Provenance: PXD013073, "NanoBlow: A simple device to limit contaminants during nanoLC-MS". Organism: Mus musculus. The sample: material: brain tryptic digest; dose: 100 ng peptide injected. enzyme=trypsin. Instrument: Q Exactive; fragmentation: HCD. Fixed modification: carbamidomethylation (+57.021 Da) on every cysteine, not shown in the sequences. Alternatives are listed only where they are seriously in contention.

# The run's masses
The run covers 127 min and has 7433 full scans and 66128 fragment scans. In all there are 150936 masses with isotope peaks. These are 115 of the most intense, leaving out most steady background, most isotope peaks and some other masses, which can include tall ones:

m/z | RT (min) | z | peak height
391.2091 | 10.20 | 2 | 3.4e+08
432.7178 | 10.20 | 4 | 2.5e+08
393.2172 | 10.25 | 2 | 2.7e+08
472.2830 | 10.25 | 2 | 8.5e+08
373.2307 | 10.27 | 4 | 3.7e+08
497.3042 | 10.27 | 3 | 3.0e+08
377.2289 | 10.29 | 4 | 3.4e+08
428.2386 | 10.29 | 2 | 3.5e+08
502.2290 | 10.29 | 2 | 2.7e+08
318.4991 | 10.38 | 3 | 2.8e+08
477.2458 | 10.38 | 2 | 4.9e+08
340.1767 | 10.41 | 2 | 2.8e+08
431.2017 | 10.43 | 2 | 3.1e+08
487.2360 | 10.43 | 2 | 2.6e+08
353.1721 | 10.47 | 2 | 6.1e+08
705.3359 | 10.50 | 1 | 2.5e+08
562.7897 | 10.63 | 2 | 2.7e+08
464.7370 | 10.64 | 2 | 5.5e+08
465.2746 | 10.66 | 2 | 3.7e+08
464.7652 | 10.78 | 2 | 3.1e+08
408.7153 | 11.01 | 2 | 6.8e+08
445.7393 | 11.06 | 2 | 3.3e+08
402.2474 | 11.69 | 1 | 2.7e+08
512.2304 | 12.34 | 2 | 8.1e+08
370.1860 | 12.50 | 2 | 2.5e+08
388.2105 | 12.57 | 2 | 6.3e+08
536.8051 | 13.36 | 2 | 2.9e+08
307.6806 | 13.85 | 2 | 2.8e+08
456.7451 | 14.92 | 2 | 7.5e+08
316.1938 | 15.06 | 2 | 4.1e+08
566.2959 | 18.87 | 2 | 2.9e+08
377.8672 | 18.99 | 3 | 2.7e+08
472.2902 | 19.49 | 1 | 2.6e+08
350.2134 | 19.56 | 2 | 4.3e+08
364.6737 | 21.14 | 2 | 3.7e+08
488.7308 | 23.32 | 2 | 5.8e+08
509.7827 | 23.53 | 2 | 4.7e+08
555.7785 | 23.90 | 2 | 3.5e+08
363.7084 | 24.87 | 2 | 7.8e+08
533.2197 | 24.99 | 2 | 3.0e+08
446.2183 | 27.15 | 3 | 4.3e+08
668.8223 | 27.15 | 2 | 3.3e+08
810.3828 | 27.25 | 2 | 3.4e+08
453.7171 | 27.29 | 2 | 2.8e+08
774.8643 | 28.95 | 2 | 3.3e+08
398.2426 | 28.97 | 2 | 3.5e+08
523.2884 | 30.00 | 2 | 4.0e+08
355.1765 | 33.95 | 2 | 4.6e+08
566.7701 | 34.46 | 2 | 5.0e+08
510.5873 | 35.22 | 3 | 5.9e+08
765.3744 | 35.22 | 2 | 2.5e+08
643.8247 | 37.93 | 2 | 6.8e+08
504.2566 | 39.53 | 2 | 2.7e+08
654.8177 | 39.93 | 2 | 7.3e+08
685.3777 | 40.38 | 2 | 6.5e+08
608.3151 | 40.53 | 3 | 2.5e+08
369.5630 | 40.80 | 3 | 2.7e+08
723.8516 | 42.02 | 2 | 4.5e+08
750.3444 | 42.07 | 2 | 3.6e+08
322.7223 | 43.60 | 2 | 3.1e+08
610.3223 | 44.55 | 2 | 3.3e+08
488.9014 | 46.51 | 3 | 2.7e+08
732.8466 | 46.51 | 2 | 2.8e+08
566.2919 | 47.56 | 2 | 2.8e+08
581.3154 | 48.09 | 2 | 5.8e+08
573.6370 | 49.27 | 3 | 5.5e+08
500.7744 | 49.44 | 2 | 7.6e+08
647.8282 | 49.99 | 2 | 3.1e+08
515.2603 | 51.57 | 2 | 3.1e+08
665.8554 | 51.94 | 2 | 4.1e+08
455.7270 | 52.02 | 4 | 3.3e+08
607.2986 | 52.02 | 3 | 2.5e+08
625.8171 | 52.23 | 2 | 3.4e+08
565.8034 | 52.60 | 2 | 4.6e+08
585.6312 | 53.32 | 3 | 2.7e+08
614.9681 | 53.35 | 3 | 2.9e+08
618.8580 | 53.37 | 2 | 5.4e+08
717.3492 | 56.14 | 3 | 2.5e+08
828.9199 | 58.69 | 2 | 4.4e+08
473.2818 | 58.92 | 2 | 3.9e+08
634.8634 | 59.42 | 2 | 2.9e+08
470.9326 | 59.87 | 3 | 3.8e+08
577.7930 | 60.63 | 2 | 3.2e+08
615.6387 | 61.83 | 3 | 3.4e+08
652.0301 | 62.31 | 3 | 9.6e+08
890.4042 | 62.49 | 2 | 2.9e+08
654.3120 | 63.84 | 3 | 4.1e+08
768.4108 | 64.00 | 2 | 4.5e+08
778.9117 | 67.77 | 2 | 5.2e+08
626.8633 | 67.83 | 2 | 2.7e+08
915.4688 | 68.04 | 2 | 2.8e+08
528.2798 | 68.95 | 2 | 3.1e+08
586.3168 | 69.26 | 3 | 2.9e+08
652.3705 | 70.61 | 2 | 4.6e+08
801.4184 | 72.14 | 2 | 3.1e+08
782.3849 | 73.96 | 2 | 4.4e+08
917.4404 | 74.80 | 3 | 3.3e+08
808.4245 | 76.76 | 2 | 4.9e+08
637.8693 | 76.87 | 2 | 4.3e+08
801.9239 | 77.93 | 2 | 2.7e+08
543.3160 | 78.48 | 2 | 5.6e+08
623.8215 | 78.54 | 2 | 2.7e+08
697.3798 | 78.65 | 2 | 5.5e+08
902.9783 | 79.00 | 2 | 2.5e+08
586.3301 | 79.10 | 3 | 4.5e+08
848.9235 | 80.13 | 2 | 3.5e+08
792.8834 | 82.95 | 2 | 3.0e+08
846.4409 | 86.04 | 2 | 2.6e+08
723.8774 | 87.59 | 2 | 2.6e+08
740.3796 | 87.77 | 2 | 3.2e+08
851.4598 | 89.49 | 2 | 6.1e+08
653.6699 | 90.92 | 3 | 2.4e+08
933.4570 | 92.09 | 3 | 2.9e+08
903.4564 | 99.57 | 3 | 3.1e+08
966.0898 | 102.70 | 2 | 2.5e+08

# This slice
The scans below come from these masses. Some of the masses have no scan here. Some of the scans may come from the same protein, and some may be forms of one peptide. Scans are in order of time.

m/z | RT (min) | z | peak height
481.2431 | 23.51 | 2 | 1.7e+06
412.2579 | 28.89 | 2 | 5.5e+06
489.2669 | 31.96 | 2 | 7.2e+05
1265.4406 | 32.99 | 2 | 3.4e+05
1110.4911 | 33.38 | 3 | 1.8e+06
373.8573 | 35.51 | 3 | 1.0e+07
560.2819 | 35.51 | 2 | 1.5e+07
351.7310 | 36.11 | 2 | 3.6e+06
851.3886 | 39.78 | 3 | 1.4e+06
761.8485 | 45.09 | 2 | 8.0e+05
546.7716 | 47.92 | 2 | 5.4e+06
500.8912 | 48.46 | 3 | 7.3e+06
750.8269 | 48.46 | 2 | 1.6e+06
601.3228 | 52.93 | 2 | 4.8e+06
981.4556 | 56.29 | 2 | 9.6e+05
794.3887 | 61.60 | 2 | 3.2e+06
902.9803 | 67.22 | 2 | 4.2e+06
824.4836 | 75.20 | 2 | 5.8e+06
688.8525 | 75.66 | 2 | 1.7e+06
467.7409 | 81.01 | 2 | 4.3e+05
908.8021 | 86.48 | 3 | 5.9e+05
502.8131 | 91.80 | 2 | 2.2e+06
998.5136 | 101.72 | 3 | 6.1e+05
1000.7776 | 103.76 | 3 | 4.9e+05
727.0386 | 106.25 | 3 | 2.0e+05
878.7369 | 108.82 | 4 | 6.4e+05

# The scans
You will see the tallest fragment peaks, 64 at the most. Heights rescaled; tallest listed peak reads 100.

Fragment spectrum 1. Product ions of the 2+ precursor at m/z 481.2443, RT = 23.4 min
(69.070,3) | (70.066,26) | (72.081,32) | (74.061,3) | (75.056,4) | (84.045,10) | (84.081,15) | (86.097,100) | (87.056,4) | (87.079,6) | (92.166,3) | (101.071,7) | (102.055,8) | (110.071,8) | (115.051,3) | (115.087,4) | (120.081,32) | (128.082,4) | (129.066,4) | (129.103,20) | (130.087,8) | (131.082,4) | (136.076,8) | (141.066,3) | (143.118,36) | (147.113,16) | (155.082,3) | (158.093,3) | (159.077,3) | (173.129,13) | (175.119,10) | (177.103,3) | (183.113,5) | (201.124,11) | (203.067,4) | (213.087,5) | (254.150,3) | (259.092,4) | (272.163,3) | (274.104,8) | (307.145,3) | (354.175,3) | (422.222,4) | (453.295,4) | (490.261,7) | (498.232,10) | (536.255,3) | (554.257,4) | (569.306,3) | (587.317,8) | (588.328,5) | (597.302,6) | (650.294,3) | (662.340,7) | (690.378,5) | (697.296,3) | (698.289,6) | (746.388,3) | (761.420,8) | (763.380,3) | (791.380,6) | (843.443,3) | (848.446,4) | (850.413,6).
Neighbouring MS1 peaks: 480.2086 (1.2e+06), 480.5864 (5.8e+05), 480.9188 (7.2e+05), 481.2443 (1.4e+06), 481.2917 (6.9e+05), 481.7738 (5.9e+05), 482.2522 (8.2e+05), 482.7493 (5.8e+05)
Assigned peaks: a2 at 143.118 | imm V at 72.081 | y1-H2O at 129.103 | y1 at 147.113 | imm K-NH3 at 84.081 | imm E-H2O at 84.045 | imm E at 102.055 | y1-NH3 at 130.087 | y5 at 662.340 | y6 at 791.380 | a3 at 272.163
Hits:
1. VAEEKEEK 90%
Source protein: Centrosome and spindle pole associated protein 1 (Cspp1, B2RX88)

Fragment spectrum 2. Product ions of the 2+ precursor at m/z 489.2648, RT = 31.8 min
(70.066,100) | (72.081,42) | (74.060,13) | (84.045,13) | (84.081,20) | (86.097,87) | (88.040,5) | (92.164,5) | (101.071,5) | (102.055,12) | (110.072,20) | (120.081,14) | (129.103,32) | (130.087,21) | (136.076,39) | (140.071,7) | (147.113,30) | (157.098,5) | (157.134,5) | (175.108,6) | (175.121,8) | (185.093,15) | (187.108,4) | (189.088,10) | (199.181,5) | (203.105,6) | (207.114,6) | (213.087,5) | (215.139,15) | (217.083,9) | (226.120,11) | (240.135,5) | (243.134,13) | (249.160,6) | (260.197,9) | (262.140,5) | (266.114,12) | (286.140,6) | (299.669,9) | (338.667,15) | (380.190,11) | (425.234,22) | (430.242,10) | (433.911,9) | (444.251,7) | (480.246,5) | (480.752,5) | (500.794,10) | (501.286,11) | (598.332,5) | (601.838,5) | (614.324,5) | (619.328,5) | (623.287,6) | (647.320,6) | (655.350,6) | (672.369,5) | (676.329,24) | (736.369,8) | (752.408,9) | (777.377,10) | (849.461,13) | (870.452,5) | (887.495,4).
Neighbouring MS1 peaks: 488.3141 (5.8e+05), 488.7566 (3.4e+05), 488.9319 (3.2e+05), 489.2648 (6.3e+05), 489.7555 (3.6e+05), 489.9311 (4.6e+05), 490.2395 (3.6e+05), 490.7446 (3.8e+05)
Assigned peaks: imm P at 70.066 | b3 at 226.120 | y5 at 501.286 | b5 at 380.190 | y8 at 752.408 | y6^2 at 299.669 | y1 at 175.121 | y7 at 655.350 | precursor-NH3^2 at 480.752 | y6 at 598.332
Hits:
1. APGPGPPSAAR 85%
2. AGPPGPPSAAR 15%
Two adjacent residues could be the other way round.
Source protein: Phosphatidylinositol 3-kinase regulatory subunit beta (Pik3r2, O08908)

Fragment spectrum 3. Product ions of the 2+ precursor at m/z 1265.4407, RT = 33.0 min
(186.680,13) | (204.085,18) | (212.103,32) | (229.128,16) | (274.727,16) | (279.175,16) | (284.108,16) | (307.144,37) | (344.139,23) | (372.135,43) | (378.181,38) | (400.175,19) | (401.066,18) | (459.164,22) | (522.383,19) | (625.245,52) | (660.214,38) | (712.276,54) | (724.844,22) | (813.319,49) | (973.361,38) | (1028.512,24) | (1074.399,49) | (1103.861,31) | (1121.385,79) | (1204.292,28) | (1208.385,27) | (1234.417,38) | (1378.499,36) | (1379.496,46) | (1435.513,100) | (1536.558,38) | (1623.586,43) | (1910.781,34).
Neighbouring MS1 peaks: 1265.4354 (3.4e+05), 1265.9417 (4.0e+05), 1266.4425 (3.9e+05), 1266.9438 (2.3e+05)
Assigned peaks: y13 at 1435.513 | y20^2 at 1121.385 | y6 at 712.276 | y5 at 625.245 | y7 at 813.319 | y9 at 1074.399 | y12 iso1 at 1379.496 | internal PNC at 372.135 | y15 at 1623.586 | y14 at 1536.558 | b5 at 660.214 | y8 at 973.361 | y10 at 1234.417 | y3 at 378.181 | y2 at 307.144 | y12 at 1378.499 | internal PN at 212.103 | internal PNCS at 459.164
Hits:
1. [Acetyl]-MDPNCSCSTGGSCTCTSSCACK 99%
Source protein: Metallothionein-1 (Mt1, P02802)

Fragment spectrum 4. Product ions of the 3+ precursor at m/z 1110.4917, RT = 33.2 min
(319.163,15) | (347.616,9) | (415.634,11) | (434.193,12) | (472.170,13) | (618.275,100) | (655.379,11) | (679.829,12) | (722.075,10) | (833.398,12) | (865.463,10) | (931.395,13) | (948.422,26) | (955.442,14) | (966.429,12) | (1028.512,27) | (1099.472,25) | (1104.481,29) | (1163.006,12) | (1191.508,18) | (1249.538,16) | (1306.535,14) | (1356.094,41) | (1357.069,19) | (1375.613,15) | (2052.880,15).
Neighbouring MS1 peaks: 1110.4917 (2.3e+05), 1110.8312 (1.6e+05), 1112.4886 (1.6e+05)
Assigned peaks: y6 at 618.275 | precursor-H2O^3 at 1104.481 | b9 at 948.422 | b22^2 at 1099.472 | b12 at 1191.508 | y3 at 319.163 | y29^2 at 1375.613 | y20^2 at 955.442 | b13 at 1306.535 | b9-NH3 at 931.395 | internal PSDGD at 472.170 | y24^2 at 1163.006 | y4 at 434.193 | b20^2 at 966.429 | b8 at 833.398
Hits:
1. HAEQNGPVDGQ[Deamidated]GDNPGSQAAEHGADTAVPSDGDK 35%
2. HAEQNGPVDGQGDNPGSQAAEHGADTAVPSDGDK via the M+1 peak 25%
3. HAEQNGPVDGQGDN[Deamidated]PGSQAAEHGADTAVPSDGDK 20%
Source protein: Heat shock 70 kDa protein 4 (Hspa4, Q61316)

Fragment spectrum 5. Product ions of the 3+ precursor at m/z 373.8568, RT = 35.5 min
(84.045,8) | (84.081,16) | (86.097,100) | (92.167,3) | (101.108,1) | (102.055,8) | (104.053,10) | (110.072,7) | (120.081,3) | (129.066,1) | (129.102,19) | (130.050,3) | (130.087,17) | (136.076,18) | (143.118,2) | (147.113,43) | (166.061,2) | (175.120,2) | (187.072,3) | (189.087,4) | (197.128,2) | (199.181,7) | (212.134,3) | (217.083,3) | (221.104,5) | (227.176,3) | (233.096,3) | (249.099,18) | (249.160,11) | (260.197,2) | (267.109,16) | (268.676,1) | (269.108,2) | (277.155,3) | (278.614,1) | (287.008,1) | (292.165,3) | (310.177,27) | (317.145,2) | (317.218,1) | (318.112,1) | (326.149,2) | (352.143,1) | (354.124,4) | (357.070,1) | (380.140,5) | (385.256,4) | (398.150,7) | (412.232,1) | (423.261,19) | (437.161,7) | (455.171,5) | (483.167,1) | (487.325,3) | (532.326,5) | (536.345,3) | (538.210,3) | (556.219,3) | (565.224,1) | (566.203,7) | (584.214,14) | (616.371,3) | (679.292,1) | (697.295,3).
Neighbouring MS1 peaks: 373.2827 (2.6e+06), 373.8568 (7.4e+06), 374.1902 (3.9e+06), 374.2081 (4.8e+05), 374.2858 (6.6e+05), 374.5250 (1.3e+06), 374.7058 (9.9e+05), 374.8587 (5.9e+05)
Assigned peaks: imm L/I at 86.097 | y1 at 147.113 | y2 at 310.177 | y1-H2O at 129.102 | y3 at 423.261 | b2-H2O at 249.099 | imm Y at 136.076 | y1-NH3 at 130.087 | b2 at 267.109 | imm K-NH3 at 84.081 | b5 at 584.214 | internal LY-CO at 249.160 | imm M at 104.053 | imm E-H2O at 84.045 | a1 at 102.055 | b4-H2O at 437.161 | internal IL-CO at 199.181 | b3 at 398.150 | imm H at 110.072 | b5-H2O at 566.203 | b3-H2O at 380.140 | b4 at 455.171 | y4 at 536.345 | y3^2 at 212.134 | a5 at 556.219 | internal LY at 277.155 | internal IL at 227.176 | y2-H2O at 292.165 | b6 at 697.295 | internal GE at 187.072 | internal HM at 269.108 | internal MGE at 318.112 | b6-H2O at 679.292 | imm K at 101.108 | y4^2 at 268.676
Hits:
1. EHMGEILYK 99%
Source protein: V-type proton ATPase catalytic subunit A (Atp6v1a, P50516)

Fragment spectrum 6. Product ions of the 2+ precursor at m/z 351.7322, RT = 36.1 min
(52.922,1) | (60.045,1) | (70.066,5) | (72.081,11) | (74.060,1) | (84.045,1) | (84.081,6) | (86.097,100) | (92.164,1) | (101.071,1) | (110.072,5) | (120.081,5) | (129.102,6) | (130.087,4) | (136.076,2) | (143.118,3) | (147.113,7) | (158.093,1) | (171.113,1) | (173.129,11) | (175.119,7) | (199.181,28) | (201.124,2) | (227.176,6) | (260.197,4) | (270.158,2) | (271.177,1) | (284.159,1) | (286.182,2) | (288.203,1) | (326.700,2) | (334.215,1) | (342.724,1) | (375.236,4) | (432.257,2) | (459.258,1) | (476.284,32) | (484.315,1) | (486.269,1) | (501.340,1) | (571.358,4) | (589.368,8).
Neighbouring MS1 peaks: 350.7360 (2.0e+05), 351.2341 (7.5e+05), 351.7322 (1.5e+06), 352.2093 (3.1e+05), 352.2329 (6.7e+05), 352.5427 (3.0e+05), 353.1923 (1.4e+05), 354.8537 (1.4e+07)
Assigned peaks: imm L/I at 86.097 | a2 at 173.129 | imm V at 72.081 | y6 at 589.368 | y1 at 147.113 | y1-H2O at 129.102 | imm K-NH3 at 84.081 | y6-H2O at 571.358 | y1-NH3 at 130.087 | b2 at 201.124 | b6-NH3^2 at 270.158 | y6-H2O^2 at 286.182 | imm S at 60.045 | precursor-H2O^2 at 342.724
Hits:
1. LSAGKVK 85%
Source protein: Zinc finger, B-box domain containing (Zbbx, D3Z5Y6)

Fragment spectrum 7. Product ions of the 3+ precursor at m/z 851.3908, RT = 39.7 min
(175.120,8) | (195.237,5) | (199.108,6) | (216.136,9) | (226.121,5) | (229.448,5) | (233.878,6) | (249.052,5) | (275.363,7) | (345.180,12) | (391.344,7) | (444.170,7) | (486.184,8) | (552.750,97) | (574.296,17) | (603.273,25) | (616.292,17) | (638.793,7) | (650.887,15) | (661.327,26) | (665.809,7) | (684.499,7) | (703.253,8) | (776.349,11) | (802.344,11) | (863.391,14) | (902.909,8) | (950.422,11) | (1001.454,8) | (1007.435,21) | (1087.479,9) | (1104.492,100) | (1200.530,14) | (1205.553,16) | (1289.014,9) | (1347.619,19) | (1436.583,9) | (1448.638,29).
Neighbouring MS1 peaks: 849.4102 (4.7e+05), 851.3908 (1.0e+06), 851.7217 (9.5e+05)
Assigned peaks: y11 at 1104.492 | y11^2 at 552.750 | b14 at 1448.638 | y6 at 661.327 | y12^2 at 603.273 | y10 at 1007.435 | b13 at 1347.619 | y5 at 574.296 | b6 at 616.292 | y12 at 1205.553 | b12 at 1200.530 | y8 at 863.391 | b3 at 345.180 | y7 at 776.349 | y9 at 950.422 | y11-NH3 at 1087.479 | b2 at 216.136 | y1 at 175.120 | internal PGTDD at 486.184 | internal PGSSD at 444.170 | b2-NH3 at 199.108
Hits:
1. SKEPSSPGTDDVFTPGSSDSPSSQR 99%
Source protein: Sodium/hydrogen exchanger 1 (Slc9a1, Q61165)

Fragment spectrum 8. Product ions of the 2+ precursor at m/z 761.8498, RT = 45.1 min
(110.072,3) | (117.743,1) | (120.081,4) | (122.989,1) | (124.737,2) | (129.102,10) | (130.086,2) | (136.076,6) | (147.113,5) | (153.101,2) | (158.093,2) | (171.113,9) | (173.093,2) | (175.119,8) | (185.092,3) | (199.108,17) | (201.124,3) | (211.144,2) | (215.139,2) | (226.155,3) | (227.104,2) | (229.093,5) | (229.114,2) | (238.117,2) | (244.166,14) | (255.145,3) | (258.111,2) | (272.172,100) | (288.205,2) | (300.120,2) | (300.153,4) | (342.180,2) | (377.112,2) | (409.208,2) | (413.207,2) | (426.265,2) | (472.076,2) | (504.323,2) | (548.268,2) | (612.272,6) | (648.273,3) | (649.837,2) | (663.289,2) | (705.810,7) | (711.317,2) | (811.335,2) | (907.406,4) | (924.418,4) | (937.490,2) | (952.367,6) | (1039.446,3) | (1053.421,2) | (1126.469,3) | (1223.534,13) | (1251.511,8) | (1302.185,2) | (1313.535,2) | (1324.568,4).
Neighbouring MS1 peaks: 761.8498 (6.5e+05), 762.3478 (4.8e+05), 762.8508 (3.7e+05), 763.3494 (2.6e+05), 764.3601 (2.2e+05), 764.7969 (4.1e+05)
Assigned peaks: y2 at 272.172 | b2 at 199.108 | y10 at 1223.534 | a2 at 171.113 | b11 at 1251.511 | y1 at 175.119 | y10^2 at 612.272 | imm Y at 136.076 | y7 at 924.418 | b3 at 300.153 | y7-NH3 at 907.406 | y11 at 1324.568 | y9 at 1126.469 | y5 at 648.273 | internal PS at 185.092 | y2-NH3 at 255.145 | y8 at 1039.446 | y12^2 at 711.317 | internal CTD at 377.112 | y1-NH3 at 158.093 | y6 at 811.335 | internal PSD at 300.120
Hits:
1. TPTPSDLYCTDPR 99%
Source protein: Apical junction component 1 homolog (Ajm1, A2AJA9)

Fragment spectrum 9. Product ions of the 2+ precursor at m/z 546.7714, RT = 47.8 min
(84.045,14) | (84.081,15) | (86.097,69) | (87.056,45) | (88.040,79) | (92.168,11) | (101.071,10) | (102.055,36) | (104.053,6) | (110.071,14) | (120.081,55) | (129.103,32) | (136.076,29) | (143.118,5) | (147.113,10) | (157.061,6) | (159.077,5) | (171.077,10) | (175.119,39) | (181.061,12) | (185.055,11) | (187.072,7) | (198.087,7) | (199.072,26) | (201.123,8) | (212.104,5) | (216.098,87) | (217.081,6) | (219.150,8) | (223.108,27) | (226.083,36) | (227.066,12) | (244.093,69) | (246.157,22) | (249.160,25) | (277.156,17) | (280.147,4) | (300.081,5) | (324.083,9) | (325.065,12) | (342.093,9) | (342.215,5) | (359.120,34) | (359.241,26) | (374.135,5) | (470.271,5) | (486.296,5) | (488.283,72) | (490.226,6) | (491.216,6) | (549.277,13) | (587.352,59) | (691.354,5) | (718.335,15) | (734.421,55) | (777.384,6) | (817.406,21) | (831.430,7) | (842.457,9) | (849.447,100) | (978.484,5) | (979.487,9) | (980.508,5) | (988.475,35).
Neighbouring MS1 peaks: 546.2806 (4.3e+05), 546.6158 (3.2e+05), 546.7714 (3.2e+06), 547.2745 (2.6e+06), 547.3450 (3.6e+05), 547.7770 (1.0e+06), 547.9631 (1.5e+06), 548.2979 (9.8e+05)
Assigned peaks: y7 at 849.447 | a2 at 216.098 | imm D at 88.040 | y4 at 488.283 | imm L/I at 86.097 | b2 at 244.093 | y5 at 587.352 | y6 at 734.421 | imm F at 120.081 | a1 at 87.056 | y1 at 175.119 | imm E at 102.055 | b2-H2O at 226.083 | b3 at 359.120 | y3 at 359.241 | y2 at 246.157 | imm E-H2O at 84.045 | b2-NH3 at 227.066 | b3-NH3 at 342.093 | y7-H2O at 831.430 | internal EDFV at 491.216 | y8 at 978.484 | y4-H2O at 470.271 | y3-NH3 at 342.215
Hits:
1. NEDFVEIAR 99%
Source protein: Synaptojanin-1 (Synj1, Q8CHC4)

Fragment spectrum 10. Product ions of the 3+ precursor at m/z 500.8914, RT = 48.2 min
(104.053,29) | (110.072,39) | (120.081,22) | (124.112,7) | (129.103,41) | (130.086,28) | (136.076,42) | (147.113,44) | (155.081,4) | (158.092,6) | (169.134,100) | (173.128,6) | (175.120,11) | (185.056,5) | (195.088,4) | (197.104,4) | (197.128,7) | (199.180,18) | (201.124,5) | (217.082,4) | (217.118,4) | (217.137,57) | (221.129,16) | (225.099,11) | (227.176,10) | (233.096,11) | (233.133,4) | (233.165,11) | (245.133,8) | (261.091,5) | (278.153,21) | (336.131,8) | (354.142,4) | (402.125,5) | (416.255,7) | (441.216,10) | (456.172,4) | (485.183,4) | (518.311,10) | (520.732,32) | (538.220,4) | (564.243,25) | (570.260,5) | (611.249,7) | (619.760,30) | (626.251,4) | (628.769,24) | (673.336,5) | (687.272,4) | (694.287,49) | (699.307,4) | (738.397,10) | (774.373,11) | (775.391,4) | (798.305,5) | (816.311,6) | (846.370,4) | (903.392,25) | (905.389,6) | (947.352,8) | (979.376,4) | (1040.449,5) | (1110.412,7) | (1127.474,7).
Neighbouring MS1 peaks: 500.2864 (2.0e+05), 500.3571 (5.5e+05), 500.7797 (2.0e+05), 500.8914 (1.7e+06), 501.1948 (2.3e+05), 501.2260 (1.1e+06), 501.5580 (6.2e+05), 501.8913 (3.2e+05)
Assigned peaks: a2 at 217.137 | y11^2 at 694.287 | y1 at 147.113 | imm Y at 136.076 | y1-H2O at 129.103 | imm H at 110.072 | y8^2 at 520.732 | y10-H2O^2 at 619.760 | imm M at 104.053 | y1-NH3 at 130.086 | y7 at 903.392 | y9^2 at 564.243 | y10^2 at 628.769 | imm F at 120.081 | y2 at 278.153 | internal ME-CO at 233.096 | internal SH at 225.099 | y3 at 441.216 | internal ESH-H2O at 336.131 | b2 at 245.133 | y9 at 1127.474 | internal ME at 261.091 | y8 at 1040.449 | y4 at 570.260 | y6 at 846.370 | internal HG at 195.088 | internal SH-CO at 197.104 | internal ESH at 354.142 | internal ES at 217.082 | y5 at 699.307 | internal MESH at 485.183
Hits:
1. LMESHGFEEYMK 99%
Source protein: Fatty acid-binding protein 5 (Fabp5, Q05816)

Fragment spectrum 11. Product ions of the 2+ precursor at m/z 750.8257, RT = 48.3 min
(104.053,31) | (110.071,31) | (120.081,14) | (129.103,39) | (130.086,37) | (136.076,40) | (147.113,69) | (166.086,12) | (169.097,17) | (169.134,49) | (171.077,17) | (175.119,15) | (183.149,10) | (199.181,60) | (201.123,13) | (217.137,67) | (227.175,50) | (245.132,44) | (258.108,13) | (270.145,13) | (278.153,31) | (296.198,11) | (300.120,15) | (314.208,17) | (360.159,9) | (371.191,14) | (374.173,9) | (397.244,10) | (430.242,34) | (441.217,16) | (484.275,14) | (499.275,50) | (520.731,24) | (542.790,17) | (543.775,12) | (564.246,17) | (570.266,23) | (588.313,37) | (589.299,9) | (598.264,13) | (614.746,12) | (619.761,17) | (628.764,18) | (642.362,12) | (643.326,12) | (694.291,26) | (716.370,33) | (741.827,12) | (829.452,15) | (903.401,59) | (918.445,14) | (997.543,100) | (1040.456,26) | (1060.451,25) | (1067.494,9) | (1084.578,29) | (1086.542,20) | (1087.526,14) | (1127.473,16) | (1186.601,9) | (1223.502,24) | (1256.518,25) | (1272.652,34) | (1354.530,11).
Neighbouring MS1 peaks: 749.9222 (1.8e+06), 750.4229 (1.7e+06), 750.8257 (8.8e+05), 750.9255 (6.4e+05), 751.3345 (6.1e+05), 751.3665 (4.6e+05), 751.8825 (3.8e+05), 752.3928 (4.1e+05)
The same neutral mass as scan 10, at another charge and at about the same time. Shared peaks include scan 10's y4, y7, y8, y8^2, y9, y9^2, y10^2 and y11^2.
Assigned peaks: y1 at 147.113 | a2 at 217.137 | y7 at 903.401 | b2 at 245.132 | imm Y at 136.076 | y1-H2O at 129.103 | y1-NH3 at 130.086 | imm H at 110.071 | imm M at 104.053 | y2 at 278.153 | y11^2 at 694.291 | y8 at 1040.456 | b9 at 1060.451 | y10 at 1256.518 | b10 at 1223.502 | y8^2 at 520.731 | y4 at 570.266 | y10^2 at 628.764 | y10-H2O^2 at 619.761 | y9^2 at 564.246 | y3 at 441.217 | y9 at 1127.473 | imm F at 120.081 | b5 at 598.264 | precursor-H2O^2 at 741.827 | b11 at 1354.530 | b3 at 374.173
Hits:
1. LMESHGFEEYMK 99%
Source protein: Fatty acid-binding protein 5 (Fabp5, Q05816)
Looks chimeric with: LLSTSPALQGTPASR, charge 2, m/z 749.92; its peaks: y1 at 175.119 | b2 at 227.175 | b3 at 314.208 | y4 at 430.242 | y6 at 588.313 | y7 at 716.370 | y8 at 829.452 | y10 at 997.543 | y11 at 1084.578 | y13 at 1272.652

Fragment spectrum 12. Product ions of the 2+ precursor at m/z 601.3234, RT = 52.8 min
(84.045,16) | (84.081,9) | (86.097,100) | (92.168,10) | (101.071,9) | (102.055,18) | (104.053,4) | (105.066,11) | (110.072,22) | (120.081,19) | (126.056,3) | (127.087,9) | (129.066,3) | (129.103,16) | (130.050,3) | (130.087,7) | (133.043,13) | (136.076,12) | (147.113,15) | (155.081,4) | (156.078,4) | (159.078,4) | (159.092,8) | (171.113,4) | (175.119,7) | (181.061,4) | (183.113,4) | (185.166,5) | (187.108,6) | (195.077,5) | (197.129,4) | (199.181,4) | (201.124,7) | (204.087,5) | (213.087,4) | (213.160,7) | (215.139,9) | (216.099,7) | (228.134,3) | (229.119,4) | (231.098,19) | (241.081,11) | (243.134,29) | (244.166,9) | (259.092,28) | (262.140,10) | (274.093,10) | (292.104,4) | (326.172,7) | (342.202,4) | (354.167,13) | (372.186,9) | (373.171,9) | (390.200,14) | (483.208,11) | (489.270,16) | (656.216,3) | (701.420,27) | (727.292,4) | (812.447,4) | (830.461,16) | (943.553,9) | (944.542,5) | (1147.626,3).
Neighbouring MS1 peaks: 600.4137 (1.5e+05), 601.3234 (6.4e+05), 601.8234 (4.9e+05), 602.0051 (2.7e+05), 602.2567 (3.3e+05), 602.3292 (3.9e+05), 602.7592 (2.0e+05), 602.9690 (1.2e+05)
Assigned peaks: imm L/I at 86.097 | internal EL at 243.134 | b2 at 259.092 | y6 at 701.420 | a2 at 231.098 | a1 at 102.055 | imm E-H2O at 84.045 | y1-H2O at 129.103 | y4 at 489.270 | y7 at 830.461 | y1 at 147.113 | y3 at 390.200 | b3-H2O at 354.167 | b2-H2O at 241.081 | b4-H2O at 483.208 | y2 at 262.140 | y3-H2O at 372.186 | y8 at 943.553 | imm K-NH3 at 84.081 | internal EL-CO at 215.139 | imm Q at 101.071 | y3-NH3 at 373.171 | internal EV-CO at 201.124 | internal VL at 213.160 | y1-NH3 at 130.087 | internal VL-CO at 185.166 | internal LEV at 342.202 | b7 at 812.447 | internal EV at 229.119 | internal VQ at 228.134
Hits:
1. EELEVLVQDK 99%
Source protein: Dihydropyrimidinase-related protein 1 (Crmp1, P97427)

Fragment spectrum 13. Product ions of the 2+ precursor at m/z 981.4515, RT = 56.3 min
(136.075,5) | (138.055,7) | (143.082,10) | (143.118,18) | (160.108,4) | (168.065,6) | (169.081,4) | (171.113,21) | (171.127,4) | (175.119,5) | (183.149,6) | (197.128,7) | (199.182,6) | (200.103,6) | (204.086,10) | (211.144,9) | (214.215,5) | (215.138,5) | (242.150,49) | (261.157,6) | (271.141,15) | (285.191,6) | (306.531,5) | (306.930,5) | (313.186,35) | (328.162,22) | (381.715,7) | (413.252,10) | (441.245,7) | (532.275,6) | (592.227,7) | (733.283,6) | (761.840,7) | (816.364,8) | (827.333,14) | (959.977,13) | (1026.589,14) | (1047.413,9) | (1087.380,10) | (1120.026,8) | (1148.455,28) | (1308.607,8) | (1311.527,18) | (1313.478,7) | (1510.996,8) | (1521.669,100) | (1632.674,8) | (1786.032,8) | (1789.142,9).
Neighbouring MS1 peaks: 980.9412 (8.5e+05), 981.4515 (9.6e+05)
Assigned peaks: y12 at 1521.669 | b3 at 242.150 | b4 at 313.186 | y9 at 1148.455 | b2 at 171.113 | a2 at 143.118 | y10 at 1311.527 | internal AAQ at 271.141 | y6 at 827.333 | internal AA at 143.082 | a5 at 413.252 | internal PL at 211.144 | y8 at 1047.413 | y13-H2O^2 at 816.364 | y13-NH3 at 1632.674 | b5 at 441.245 | internal AQ at 200.103 | internal PLYTG at 532.275 | a4 at 285.191 | internal PL-CO at 183.149 | y2 at 261.157 | imm Y at 136.075
Hits:
1. GIAAQPLYTGYCNYENK 90%
Source protein: Beta-hexosaminidase subunit beta (Hexb, P20060)

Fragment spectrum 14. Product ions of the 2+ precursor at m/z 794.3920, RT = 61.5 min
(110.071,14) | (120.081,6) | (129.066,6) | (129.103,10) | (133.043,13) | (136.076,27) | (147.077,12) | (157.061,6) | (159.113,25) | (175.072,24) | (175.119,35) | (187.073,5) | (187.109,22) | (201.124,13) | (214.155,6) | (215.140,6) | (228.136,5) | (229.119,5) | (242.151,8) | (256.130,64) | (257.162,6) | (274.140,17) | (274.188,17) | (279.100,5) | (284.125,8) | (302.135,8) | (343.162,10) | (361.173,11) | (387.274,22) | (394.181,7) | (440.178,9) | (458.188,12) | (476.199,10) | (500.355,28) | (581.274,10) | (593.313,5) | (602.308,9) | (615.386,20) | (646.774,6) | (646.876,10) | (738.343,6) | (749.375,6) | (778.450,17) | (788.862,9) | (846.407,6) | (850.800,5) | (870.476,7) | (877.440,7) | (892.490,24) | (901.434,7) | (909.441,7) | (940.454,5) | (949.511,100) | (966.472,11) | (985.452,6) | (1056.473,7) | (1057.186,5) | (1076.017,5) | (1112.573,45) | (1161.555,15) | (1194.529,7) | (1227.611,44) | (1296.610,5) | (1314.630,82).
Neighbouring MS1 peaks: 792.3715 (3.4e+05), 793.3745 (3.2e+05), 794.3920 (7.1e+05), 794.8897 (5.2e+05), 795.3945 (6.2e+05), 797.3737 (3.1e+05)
Assigned peaks: y8 at 949.511 | y11 at 1314.630 | b3-H2O at 256.130 | y9 at 1112.573 | y10 at 1227.611 | y1 at 175.119 | y4 at 500.355 | imm Y at 136.076 | internal SV-CO at 159.113 | b2 at 175.072 | y7 at 892.490 | y3 at 387.274 | internal SV at 187.109 | y5 at 615.386 | y2 at 274.188 | b3 at 274.140 | y6 at 778.450 | internal DI-CO at 201.124 | b5-H2O at 458.188 | a2 at 147.077 | b4 at 361.173 | b4-H2O at 343.162 | b5 at 476.199 | internal VSD at 302.135 | internal VSD-H2O at 284.125 | b2-H2O at 157.061 | y2-NH3 at 257.162 | y11-H2O at 1296.610 | internal DI at 229.119 | internal DY at 279.100
Hits:
1. SSVSDYGNYDIIVR 99%
Source protein: Sphingosine 1-phosphate receptor 1 (S1pr1, O08530)

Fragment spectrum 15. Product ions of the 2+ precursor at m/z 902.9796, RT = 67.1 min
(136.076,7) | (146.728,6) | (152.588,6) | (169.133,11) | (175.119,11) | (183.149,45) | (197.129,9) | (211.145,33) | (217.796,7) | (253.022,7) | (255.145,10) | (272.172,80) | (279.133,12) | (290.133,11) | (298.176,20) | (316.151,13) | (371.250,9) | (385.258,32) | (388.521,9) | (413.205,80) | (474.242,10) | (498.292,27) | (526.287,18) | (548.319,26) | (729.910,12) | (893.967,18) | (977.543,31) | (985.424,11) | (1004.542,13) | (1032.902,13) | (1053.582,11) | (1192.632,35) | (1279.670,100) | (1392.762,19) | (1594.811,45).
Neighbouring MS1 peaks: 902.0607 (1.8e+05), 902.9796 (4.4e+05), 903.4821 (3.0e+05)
Assigned peaks: y11 at 1279.670 | y2 at 272.172 | b4 at 413.205 | a2 at 183.149 | y14 at 1594.811 | y10 at 1192.632 | b2 at 211.145 | y3 at 385.258 | y8 at 977.543 | a5 at 498.292 | y4 at 548.319 | b3 at 298.176 | y12 at 1392.762 | precursor-H2O^2 at 893.967 | b5 at 526.287 | internal LSD at 316.151 | y1 at 175.119 | y2-NH3 at 255.145 | imm Y at 136.076
Hits:
1. PLSDISSQTQSIYIPR 99%
Source protein: V-type proton ATPase catalytic subunit A (Atp6v1a, P50516)

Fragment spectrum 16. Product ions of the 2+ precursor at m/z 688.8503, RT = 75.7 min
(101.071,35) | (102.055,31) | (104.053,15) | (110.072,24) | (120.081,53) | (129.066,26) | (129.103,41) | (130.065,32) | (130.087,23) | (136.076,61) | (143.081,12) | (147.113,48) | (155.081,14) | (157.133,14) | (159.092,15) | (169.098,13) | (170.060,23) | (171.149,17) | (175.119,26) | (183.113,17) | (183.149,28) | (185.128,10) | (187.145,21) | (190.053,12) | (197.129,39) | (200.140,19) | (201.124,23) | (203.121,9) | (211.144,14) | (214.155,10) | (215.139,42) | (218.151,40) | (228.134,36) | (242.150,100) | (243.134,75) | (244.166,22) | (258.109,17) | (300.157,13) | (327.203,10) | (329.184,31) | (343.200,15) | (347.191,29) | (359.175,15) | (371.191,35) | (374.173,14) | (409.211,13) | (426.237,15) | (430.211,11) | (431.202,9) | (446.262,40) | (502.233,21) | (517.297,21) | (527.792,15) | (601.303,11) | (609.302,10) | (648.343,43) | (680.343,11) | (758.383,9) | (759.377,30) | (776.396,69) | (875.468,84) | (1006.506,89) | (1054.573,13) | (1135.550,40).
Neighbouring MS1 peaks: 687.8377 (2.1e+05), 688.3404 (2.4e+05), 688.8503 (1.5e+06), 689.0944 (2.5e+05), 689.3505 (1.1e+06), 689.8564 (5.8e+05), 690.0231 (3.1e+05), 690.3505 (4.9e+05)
Assigned peaks: b3 at 242.150 | y9 at 1006.506 | y8 at 875.468 | internal LE at 243.134 | y7 at 776.396 | y1 at 147.113 | y6 at 648.343 | internal LE-CO at 215.139 | y1-H2O at 129.103 | y10 at 1135.550 | y2 at 218.151 | y4 at 446.262 | internal VQ at 228.134 | a2 at 101.071 | b4 at 371.191 | imm E at 102.055 | y3-H2O at 329.184 | y7-NH3 at 759.377 | y3 at 347.191 | b2 at 129.066 | y2-NH3 at 201.124 | y1-NH3 at 130.087 | y5 at 517.297 | b5 at 502.233 | y2-H2O at 200.140 | internal MVQ at 359.175 | imm M at 104.053 | a4 at 343.200 | internal AL-CO at 157.133 | internal LEM at 374.173 | internal AVE at 300.157 | b6 at 601.303 | internal VQMA at 430.211 | precursor-NH3^2 at 680.343 | internal AL at 185.128 | a3 at 214.155 | y7-H2O at 758.383
Hits:
1. GALEMVQMAVEAK 99%
Source protein: Trafficking protein particle complex subunit 3 (Trappc3, O55013)

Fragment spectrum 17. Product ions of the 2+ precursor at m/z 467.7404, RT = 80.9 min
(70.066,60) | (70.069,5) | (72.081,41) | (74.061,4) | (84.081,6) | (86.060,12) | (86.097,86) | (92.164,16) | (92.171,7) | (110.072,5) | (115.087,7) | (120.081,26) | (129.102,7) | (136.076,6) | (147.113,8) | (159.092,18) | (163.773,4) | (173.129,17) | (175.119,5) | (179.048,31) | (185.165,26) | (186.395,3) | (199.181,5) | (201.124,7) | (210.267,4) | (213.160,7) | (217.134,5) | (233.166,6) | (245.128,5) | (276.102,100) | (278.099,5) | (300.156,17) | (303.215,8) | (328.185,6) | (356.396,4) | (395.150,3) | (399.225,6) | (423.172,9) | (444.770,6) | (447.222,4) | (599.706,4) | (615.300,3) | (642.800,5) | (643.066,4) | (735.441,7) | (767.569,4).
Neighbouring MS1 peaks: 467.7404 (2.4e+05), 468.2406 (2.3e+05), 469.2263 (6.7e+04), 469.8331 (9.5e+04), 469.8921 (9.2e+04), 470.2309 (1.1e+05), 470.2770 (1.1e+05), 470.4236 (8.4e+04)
Assigned peaks: y2 at 276.102 | imm L/I at 86.097 | imm P at 70.066 | imm V at 72.081 | y1 at 179.048 | a2 at 185.165 | imm F at 120.081 | internal LDA at 300.156 | y3 at 423.172 | b2 at 213.160 | b3 at 328.185 | b4 at 399.225 | internal FP-CO at 217.134 | internal FP at 245.128 | internal DALF at 447.222
Hits:
1. VLDALFPC 99%
Source protein: V-type proton ATPase catalytic subunit A (Atp6v1a, P50516)

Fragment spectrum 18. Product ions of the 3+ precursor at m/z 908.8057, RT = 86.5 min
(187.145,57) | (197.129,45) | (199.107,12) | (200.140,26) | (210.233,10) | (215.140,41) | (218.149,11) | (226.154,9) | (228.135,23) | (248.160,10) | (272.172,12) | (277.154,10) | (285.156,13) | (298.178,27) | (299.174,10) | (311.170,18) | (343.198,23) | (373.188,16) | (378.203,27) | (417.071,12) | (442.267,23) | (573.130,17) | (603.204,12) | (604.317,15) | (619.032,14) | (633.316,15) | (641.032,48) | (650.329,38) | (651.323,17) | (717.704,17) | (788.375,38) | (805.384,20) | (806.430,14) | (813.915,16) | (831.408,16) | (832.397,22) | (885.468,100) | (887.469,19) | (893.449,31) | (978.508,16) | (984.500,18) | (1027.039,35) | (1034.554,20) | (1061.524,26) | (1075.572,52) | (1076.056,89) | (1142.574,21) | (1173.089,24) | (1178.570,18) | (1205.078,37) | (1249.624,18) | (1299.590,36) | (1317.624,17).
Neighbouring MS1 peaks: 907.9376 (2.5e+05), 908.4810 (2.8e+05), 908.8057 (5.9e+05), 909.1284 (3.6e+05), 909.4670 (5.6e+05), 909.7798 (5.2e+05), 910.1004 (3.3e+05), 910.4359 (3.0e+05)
Assigned peaks: y18-H2O^2 at 885.468 | a2 at 187.145 | y22^2 at 1075.572 | b2-H2O at 197.129 | b2 at 215.140 | y21^2 at 1027.039 | b3 at 343.198 | b4 at 442.267 | y20^2 at 978.508 | y2 at 272.172
Hits:
1. TLQVMPPPAPGPLLASWHGGTGTSPPR via the M+2 peak 80%
Source protein: Apical junction component 1 homolog (Ajm1, A2AJA9), if the peptide is right

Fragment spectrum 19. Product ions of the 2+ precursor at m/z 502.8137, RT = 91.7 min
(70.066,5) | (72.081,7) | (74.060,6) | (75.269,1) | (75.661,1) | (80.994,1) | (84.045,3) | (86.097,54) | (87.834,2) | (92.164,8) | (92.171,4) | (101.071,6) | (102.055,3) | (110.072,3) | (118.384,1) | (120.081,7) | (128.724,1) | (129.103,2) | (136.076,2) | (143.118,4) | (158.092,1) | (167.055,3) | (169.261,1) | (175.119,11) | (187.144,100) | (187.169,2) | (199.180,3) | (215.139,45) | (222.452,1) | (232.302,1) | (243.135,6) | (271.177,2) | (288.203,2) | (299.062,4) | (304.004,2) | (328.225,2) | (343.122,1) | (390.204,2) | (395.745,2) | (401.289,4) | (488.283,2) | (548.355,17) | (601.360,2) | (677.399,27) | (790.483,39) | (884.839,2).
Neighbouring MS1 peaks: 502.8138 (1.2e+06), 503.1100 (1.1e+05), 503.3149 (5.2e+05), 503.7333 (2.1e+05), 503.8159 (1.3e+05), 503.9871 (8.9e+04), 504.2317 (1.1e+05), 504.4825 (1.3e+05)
Assigned peaks: a2 at 187.144 | imm L/I at 86.097 | b2 at 215.139 | y6 at 790.483 | y5 at 677.399 | y4 at 548.355 | y1 at 175.119 | imm F at 120.081 | a1 at 74.060 | internal IE at 243.135 | y3 at 401.289 | imm E at 102.055 | imm E-H2O at 84.045 | y2-NH3 at 271.177 | y6^2 at 395.745 | y2 at 288.203 | b3 at 328.225 | internal IEF at 390.204 | y1-NH3 at 158.092
Hits:
1. TLIEFLLR 99%
Source protein: Cytosol aminopeptidase (Lap3, Q9CPY7)

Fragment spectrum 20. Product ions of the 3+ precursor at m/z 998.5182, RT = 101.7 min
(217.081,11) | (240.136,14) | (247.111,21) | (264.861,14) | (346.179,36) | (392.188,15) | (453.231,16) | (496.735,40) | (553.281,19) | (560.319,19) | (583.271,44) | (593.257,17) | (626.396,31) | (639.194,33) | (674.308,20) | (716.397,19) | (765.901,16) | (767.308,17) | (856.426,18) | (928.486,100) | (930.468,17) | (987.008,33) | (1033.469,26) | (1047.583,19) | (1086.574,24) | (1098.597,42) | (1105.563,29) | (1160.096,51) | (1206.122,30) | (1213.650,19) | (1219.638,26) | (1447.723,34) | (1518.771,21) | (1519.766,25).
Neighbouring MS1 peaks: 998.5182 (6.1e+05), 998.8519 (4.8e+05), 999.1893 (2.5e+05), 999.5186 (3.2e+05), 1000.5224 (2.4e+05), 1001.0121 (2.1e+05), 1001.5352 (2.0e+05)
Assigned peaks: y8 at 928.486 | b5 at 583.271 | y10 at 1098.597 | y13 at 1447.723 | y23^2 at 1206.122 | b10 at 1105.563 | y14 iso1 at 1519.766 | y14 at 1518.771 | y6 at 716.397 | y4 at 560.319
Hits:
1. VPEEQPPNTLIGSLAADYGLPDVGHLYK 90%
Source protein: Protocadherin 1 (Pcdh1, Q8CFX3)

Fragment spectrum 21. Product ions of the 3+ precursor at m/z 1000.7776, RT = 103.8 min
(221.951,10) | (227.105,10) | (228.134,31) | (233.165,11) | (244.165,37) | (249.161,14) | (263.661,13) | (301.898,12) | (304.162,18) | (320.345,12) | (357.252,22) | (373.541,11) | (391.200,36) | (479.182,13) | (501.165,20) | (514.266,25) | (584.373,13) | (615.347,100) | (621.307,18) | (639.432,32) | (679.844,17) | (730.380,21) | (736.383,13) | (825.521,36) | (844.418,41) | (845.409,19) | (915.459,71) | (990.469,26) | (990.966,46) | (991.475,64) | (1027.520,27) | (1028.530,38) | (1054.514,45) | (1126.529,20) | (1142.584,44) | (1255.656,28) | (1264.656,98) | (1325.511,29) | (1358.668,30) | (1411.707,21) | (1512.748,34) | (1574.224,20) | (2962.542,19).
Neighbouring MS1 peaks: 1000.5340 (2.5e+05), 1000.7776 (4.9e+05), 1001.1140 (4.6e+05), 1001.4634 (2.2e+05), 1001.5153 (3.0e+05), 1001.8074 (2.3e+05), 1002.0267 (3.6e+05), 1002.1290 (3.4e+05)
Assigned peaks: y5 at 615.347 | y8 at 915.459 | y10 at 1142.584 | y7 at 844.418 | y9 at 1028.530 | b12 at 1325.511 | y11 at 1255.656 | y6 at 730.380 | y2 at 304.162 | b4 at 479.182
Hits:
1. SDFEENGSMDNVCLFLNLANDPTIER 90%
Source protein: V-type proton ATPase subunit B, brain isoform (Atp6v1b2, P62814)

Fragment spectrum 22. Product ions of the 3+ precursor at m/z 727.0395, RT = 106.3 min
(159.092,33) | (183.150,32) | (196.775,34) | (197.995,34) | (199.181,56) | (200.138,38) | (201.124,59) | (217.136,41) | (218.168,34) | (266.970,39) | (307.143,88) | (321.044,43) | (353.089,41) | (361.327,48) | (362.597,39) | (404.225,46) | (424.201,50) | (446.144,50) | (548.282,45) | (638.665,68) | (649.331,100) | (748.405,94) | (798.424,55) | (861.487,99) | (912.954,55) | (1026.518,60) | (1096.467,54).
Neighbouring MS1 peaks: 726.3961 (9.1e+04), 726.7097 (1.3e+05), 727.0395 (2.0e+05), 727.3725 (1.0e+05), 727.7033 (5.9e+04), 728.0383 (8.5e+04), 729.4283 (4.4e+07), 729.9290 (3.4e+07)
Assigned peaks: y5 at 649.331 | y7 at 861.487 | y6 at 748.405 | y2 at 307.143 | y4 at 548.282
Hits:
1. M[Oxidation]SSELFTLTYGALVTQLCK via the M+1 peak 90%
Source protein: Trafficking protein particle complex subunit 3 (Trappc3, O55013)

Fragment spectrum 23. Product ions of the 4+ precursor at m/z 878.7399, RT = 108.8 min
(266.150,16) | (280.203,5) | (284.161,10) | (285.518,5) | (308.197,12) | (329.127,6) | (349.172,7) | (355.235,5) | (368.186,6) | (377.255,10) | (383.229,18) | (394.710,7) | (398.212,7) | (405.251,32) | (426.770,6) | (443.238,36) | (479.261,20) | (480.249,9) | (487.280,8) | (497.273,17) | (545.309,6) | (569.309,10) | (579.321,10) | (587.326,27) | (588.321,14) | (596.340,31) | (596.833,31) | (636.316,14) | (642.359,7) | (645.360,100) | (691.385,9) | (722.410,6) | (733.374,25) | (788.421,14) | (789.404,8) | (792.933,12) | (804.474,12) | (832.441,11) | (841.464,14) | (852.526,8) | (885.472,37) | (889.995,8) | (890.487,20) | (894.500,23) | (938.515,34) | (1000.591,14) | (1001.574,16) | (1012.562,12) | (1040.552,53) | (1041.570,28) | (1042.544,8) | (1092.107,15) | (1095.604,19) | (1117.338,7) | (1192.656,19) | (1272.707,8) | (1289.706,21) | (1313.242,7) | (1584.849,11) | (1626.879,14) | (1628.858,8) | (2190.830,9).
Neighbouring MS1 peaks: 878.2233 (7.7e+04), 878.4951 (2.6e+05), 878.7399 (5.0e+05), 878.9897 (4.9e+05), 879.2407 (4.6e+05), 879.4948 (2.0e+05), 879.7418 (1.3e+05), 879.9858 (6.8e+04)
Assigned peaks: y13^2 at 645.360 | y9 at 885.472 | y9^2 at 443.238 | y19^2 at 938.515 | internal PPPL at 405.251 | b6 at 596.340 | y12^2 at 596.833 | y13 at 1289.706 | b5-H2O at 479.261 | y12 at 1192.656 | y11 at 1095.604 | internal PSVV at 383.229 | b5 at 497.273 | internal APP at 266.150 | y22^2 at 1092.107 | y17^2 at 841.464 | b10 at 1000.591 | internal PPLPCA at 636.316 | y8 at 788.421 | y12-NH3^2 at 588.321 | internal PPL at 308.197 | y16^2 at 792.933 | y16 at 1584.849 | internal PSV at 284.161 | b6-NH3 at 579.321 | b5-NH3 at 480.249 | y18^2 at 889.995 | y3 at 349.172 | y8^2 at 394.710 | internal PCA at 329.127
Hits:
1. VNPSVVPPPLPCAPPLPPPPPTPPPLPPASALSDK via the M+1 peak 90%
Source protein: WAS/WASL-interacting protein family member 3 (Wipf3, P0C7L0)

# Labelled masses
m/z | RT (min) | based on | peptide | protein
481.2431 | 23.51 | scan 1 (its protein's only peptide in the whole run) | VAEEKEEK | Cspp1 (rests on one peptide)
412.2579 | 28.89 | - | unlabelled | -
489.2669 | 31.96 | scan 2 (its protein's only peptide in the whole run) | APGPGPPSAAR | Pik3r2 (rests on one peptide)
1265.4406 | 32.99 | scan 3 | [Acetyl]-MDPNCSCSTGGSCTCTSSCACK | Mt1
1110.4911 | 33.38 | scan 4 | HAEQNGPVDGQ[Deamidated]GDNPGSQAAEHGADTAVPSDGDK (modification uncertain) | Hspa4
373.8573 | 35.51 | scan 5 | EHMGEILYK | Atp6v1a
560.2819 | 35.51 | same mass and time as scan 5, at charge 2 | EHMGEILYK | Atp6v1a
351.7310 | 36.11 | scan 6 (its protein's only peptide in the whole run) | LSAGKVK | Zbbx (rests on one peptide)
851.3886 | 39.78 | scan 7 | SKEPSSPGTDDVFTPGSSDSPSSQR | Slc9a1
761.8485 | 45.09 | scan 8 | TPTPSDLYCTDPR | Ajm1
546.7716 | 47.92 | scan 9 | NEDFVEIAR | Synj1
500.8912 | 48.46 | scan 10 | LMESHGFEEYMK | Fabp5
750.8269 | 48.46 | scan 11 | LMESHGFEEYMK | Fabp5
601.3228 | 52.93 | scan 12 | EELEVLVQDK | Crmp1
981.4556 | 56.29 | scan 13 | GIAAQPLYTGYCNYENK | Hexb
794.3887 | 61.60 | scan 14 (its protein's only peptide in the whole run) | SSVSDYGNYDIIVR | S1pr1 (rests on one peptide)
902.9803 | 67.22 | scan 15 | PLSDISSQTQSIYIPR | Atp6v1a
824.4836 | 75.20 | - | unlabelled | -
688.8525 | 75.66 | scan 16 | GALEMVQMAVEAK | Trappc3
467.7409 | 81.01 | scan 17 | VLDALFPC | Atp6v1a
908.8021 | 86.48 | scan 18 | TLQVMPPPAPGPLLASWHGGTGTSPPR via the M+2 peak (uncertain) | Ajm1, if the peptide is right
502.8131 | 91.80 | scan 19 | TLIEFLLR | Lap3
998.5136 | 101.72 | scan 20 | VPEEQPPNTLIGSLAADYGLPDVGHLYK | Pcdh1
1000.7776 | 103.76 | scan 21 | SDFEENGSMDNVCLFLNLANDPTIER | Atp6v1b2
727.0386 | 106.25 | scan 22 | M[Oxidation]SSELFTLTYGALVTQLCK via the M+1 peak | Trappc3
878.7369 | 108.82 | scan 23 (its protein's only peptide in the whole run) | VNPSVVPPPLPCAPPLPPPPPTPPPLPPASALSDK via the M+1 peak | Wipf3 (rests on one peptide)

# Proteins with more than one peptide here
- Scans 5, 15 and 17: 3 peptides of V-type proton ATPase catalytic subunit A (Atp6v1a, P50516). These scans cover residues 105-120, 233-240 and 572-580 of its 617 residues.
- Scans 16 and 22: 2 peptides of Trafficking protein particle complex subunit 3 (Trappc3, O55013). These scans cover residues 14-32 and 137-149 of its 180 residues.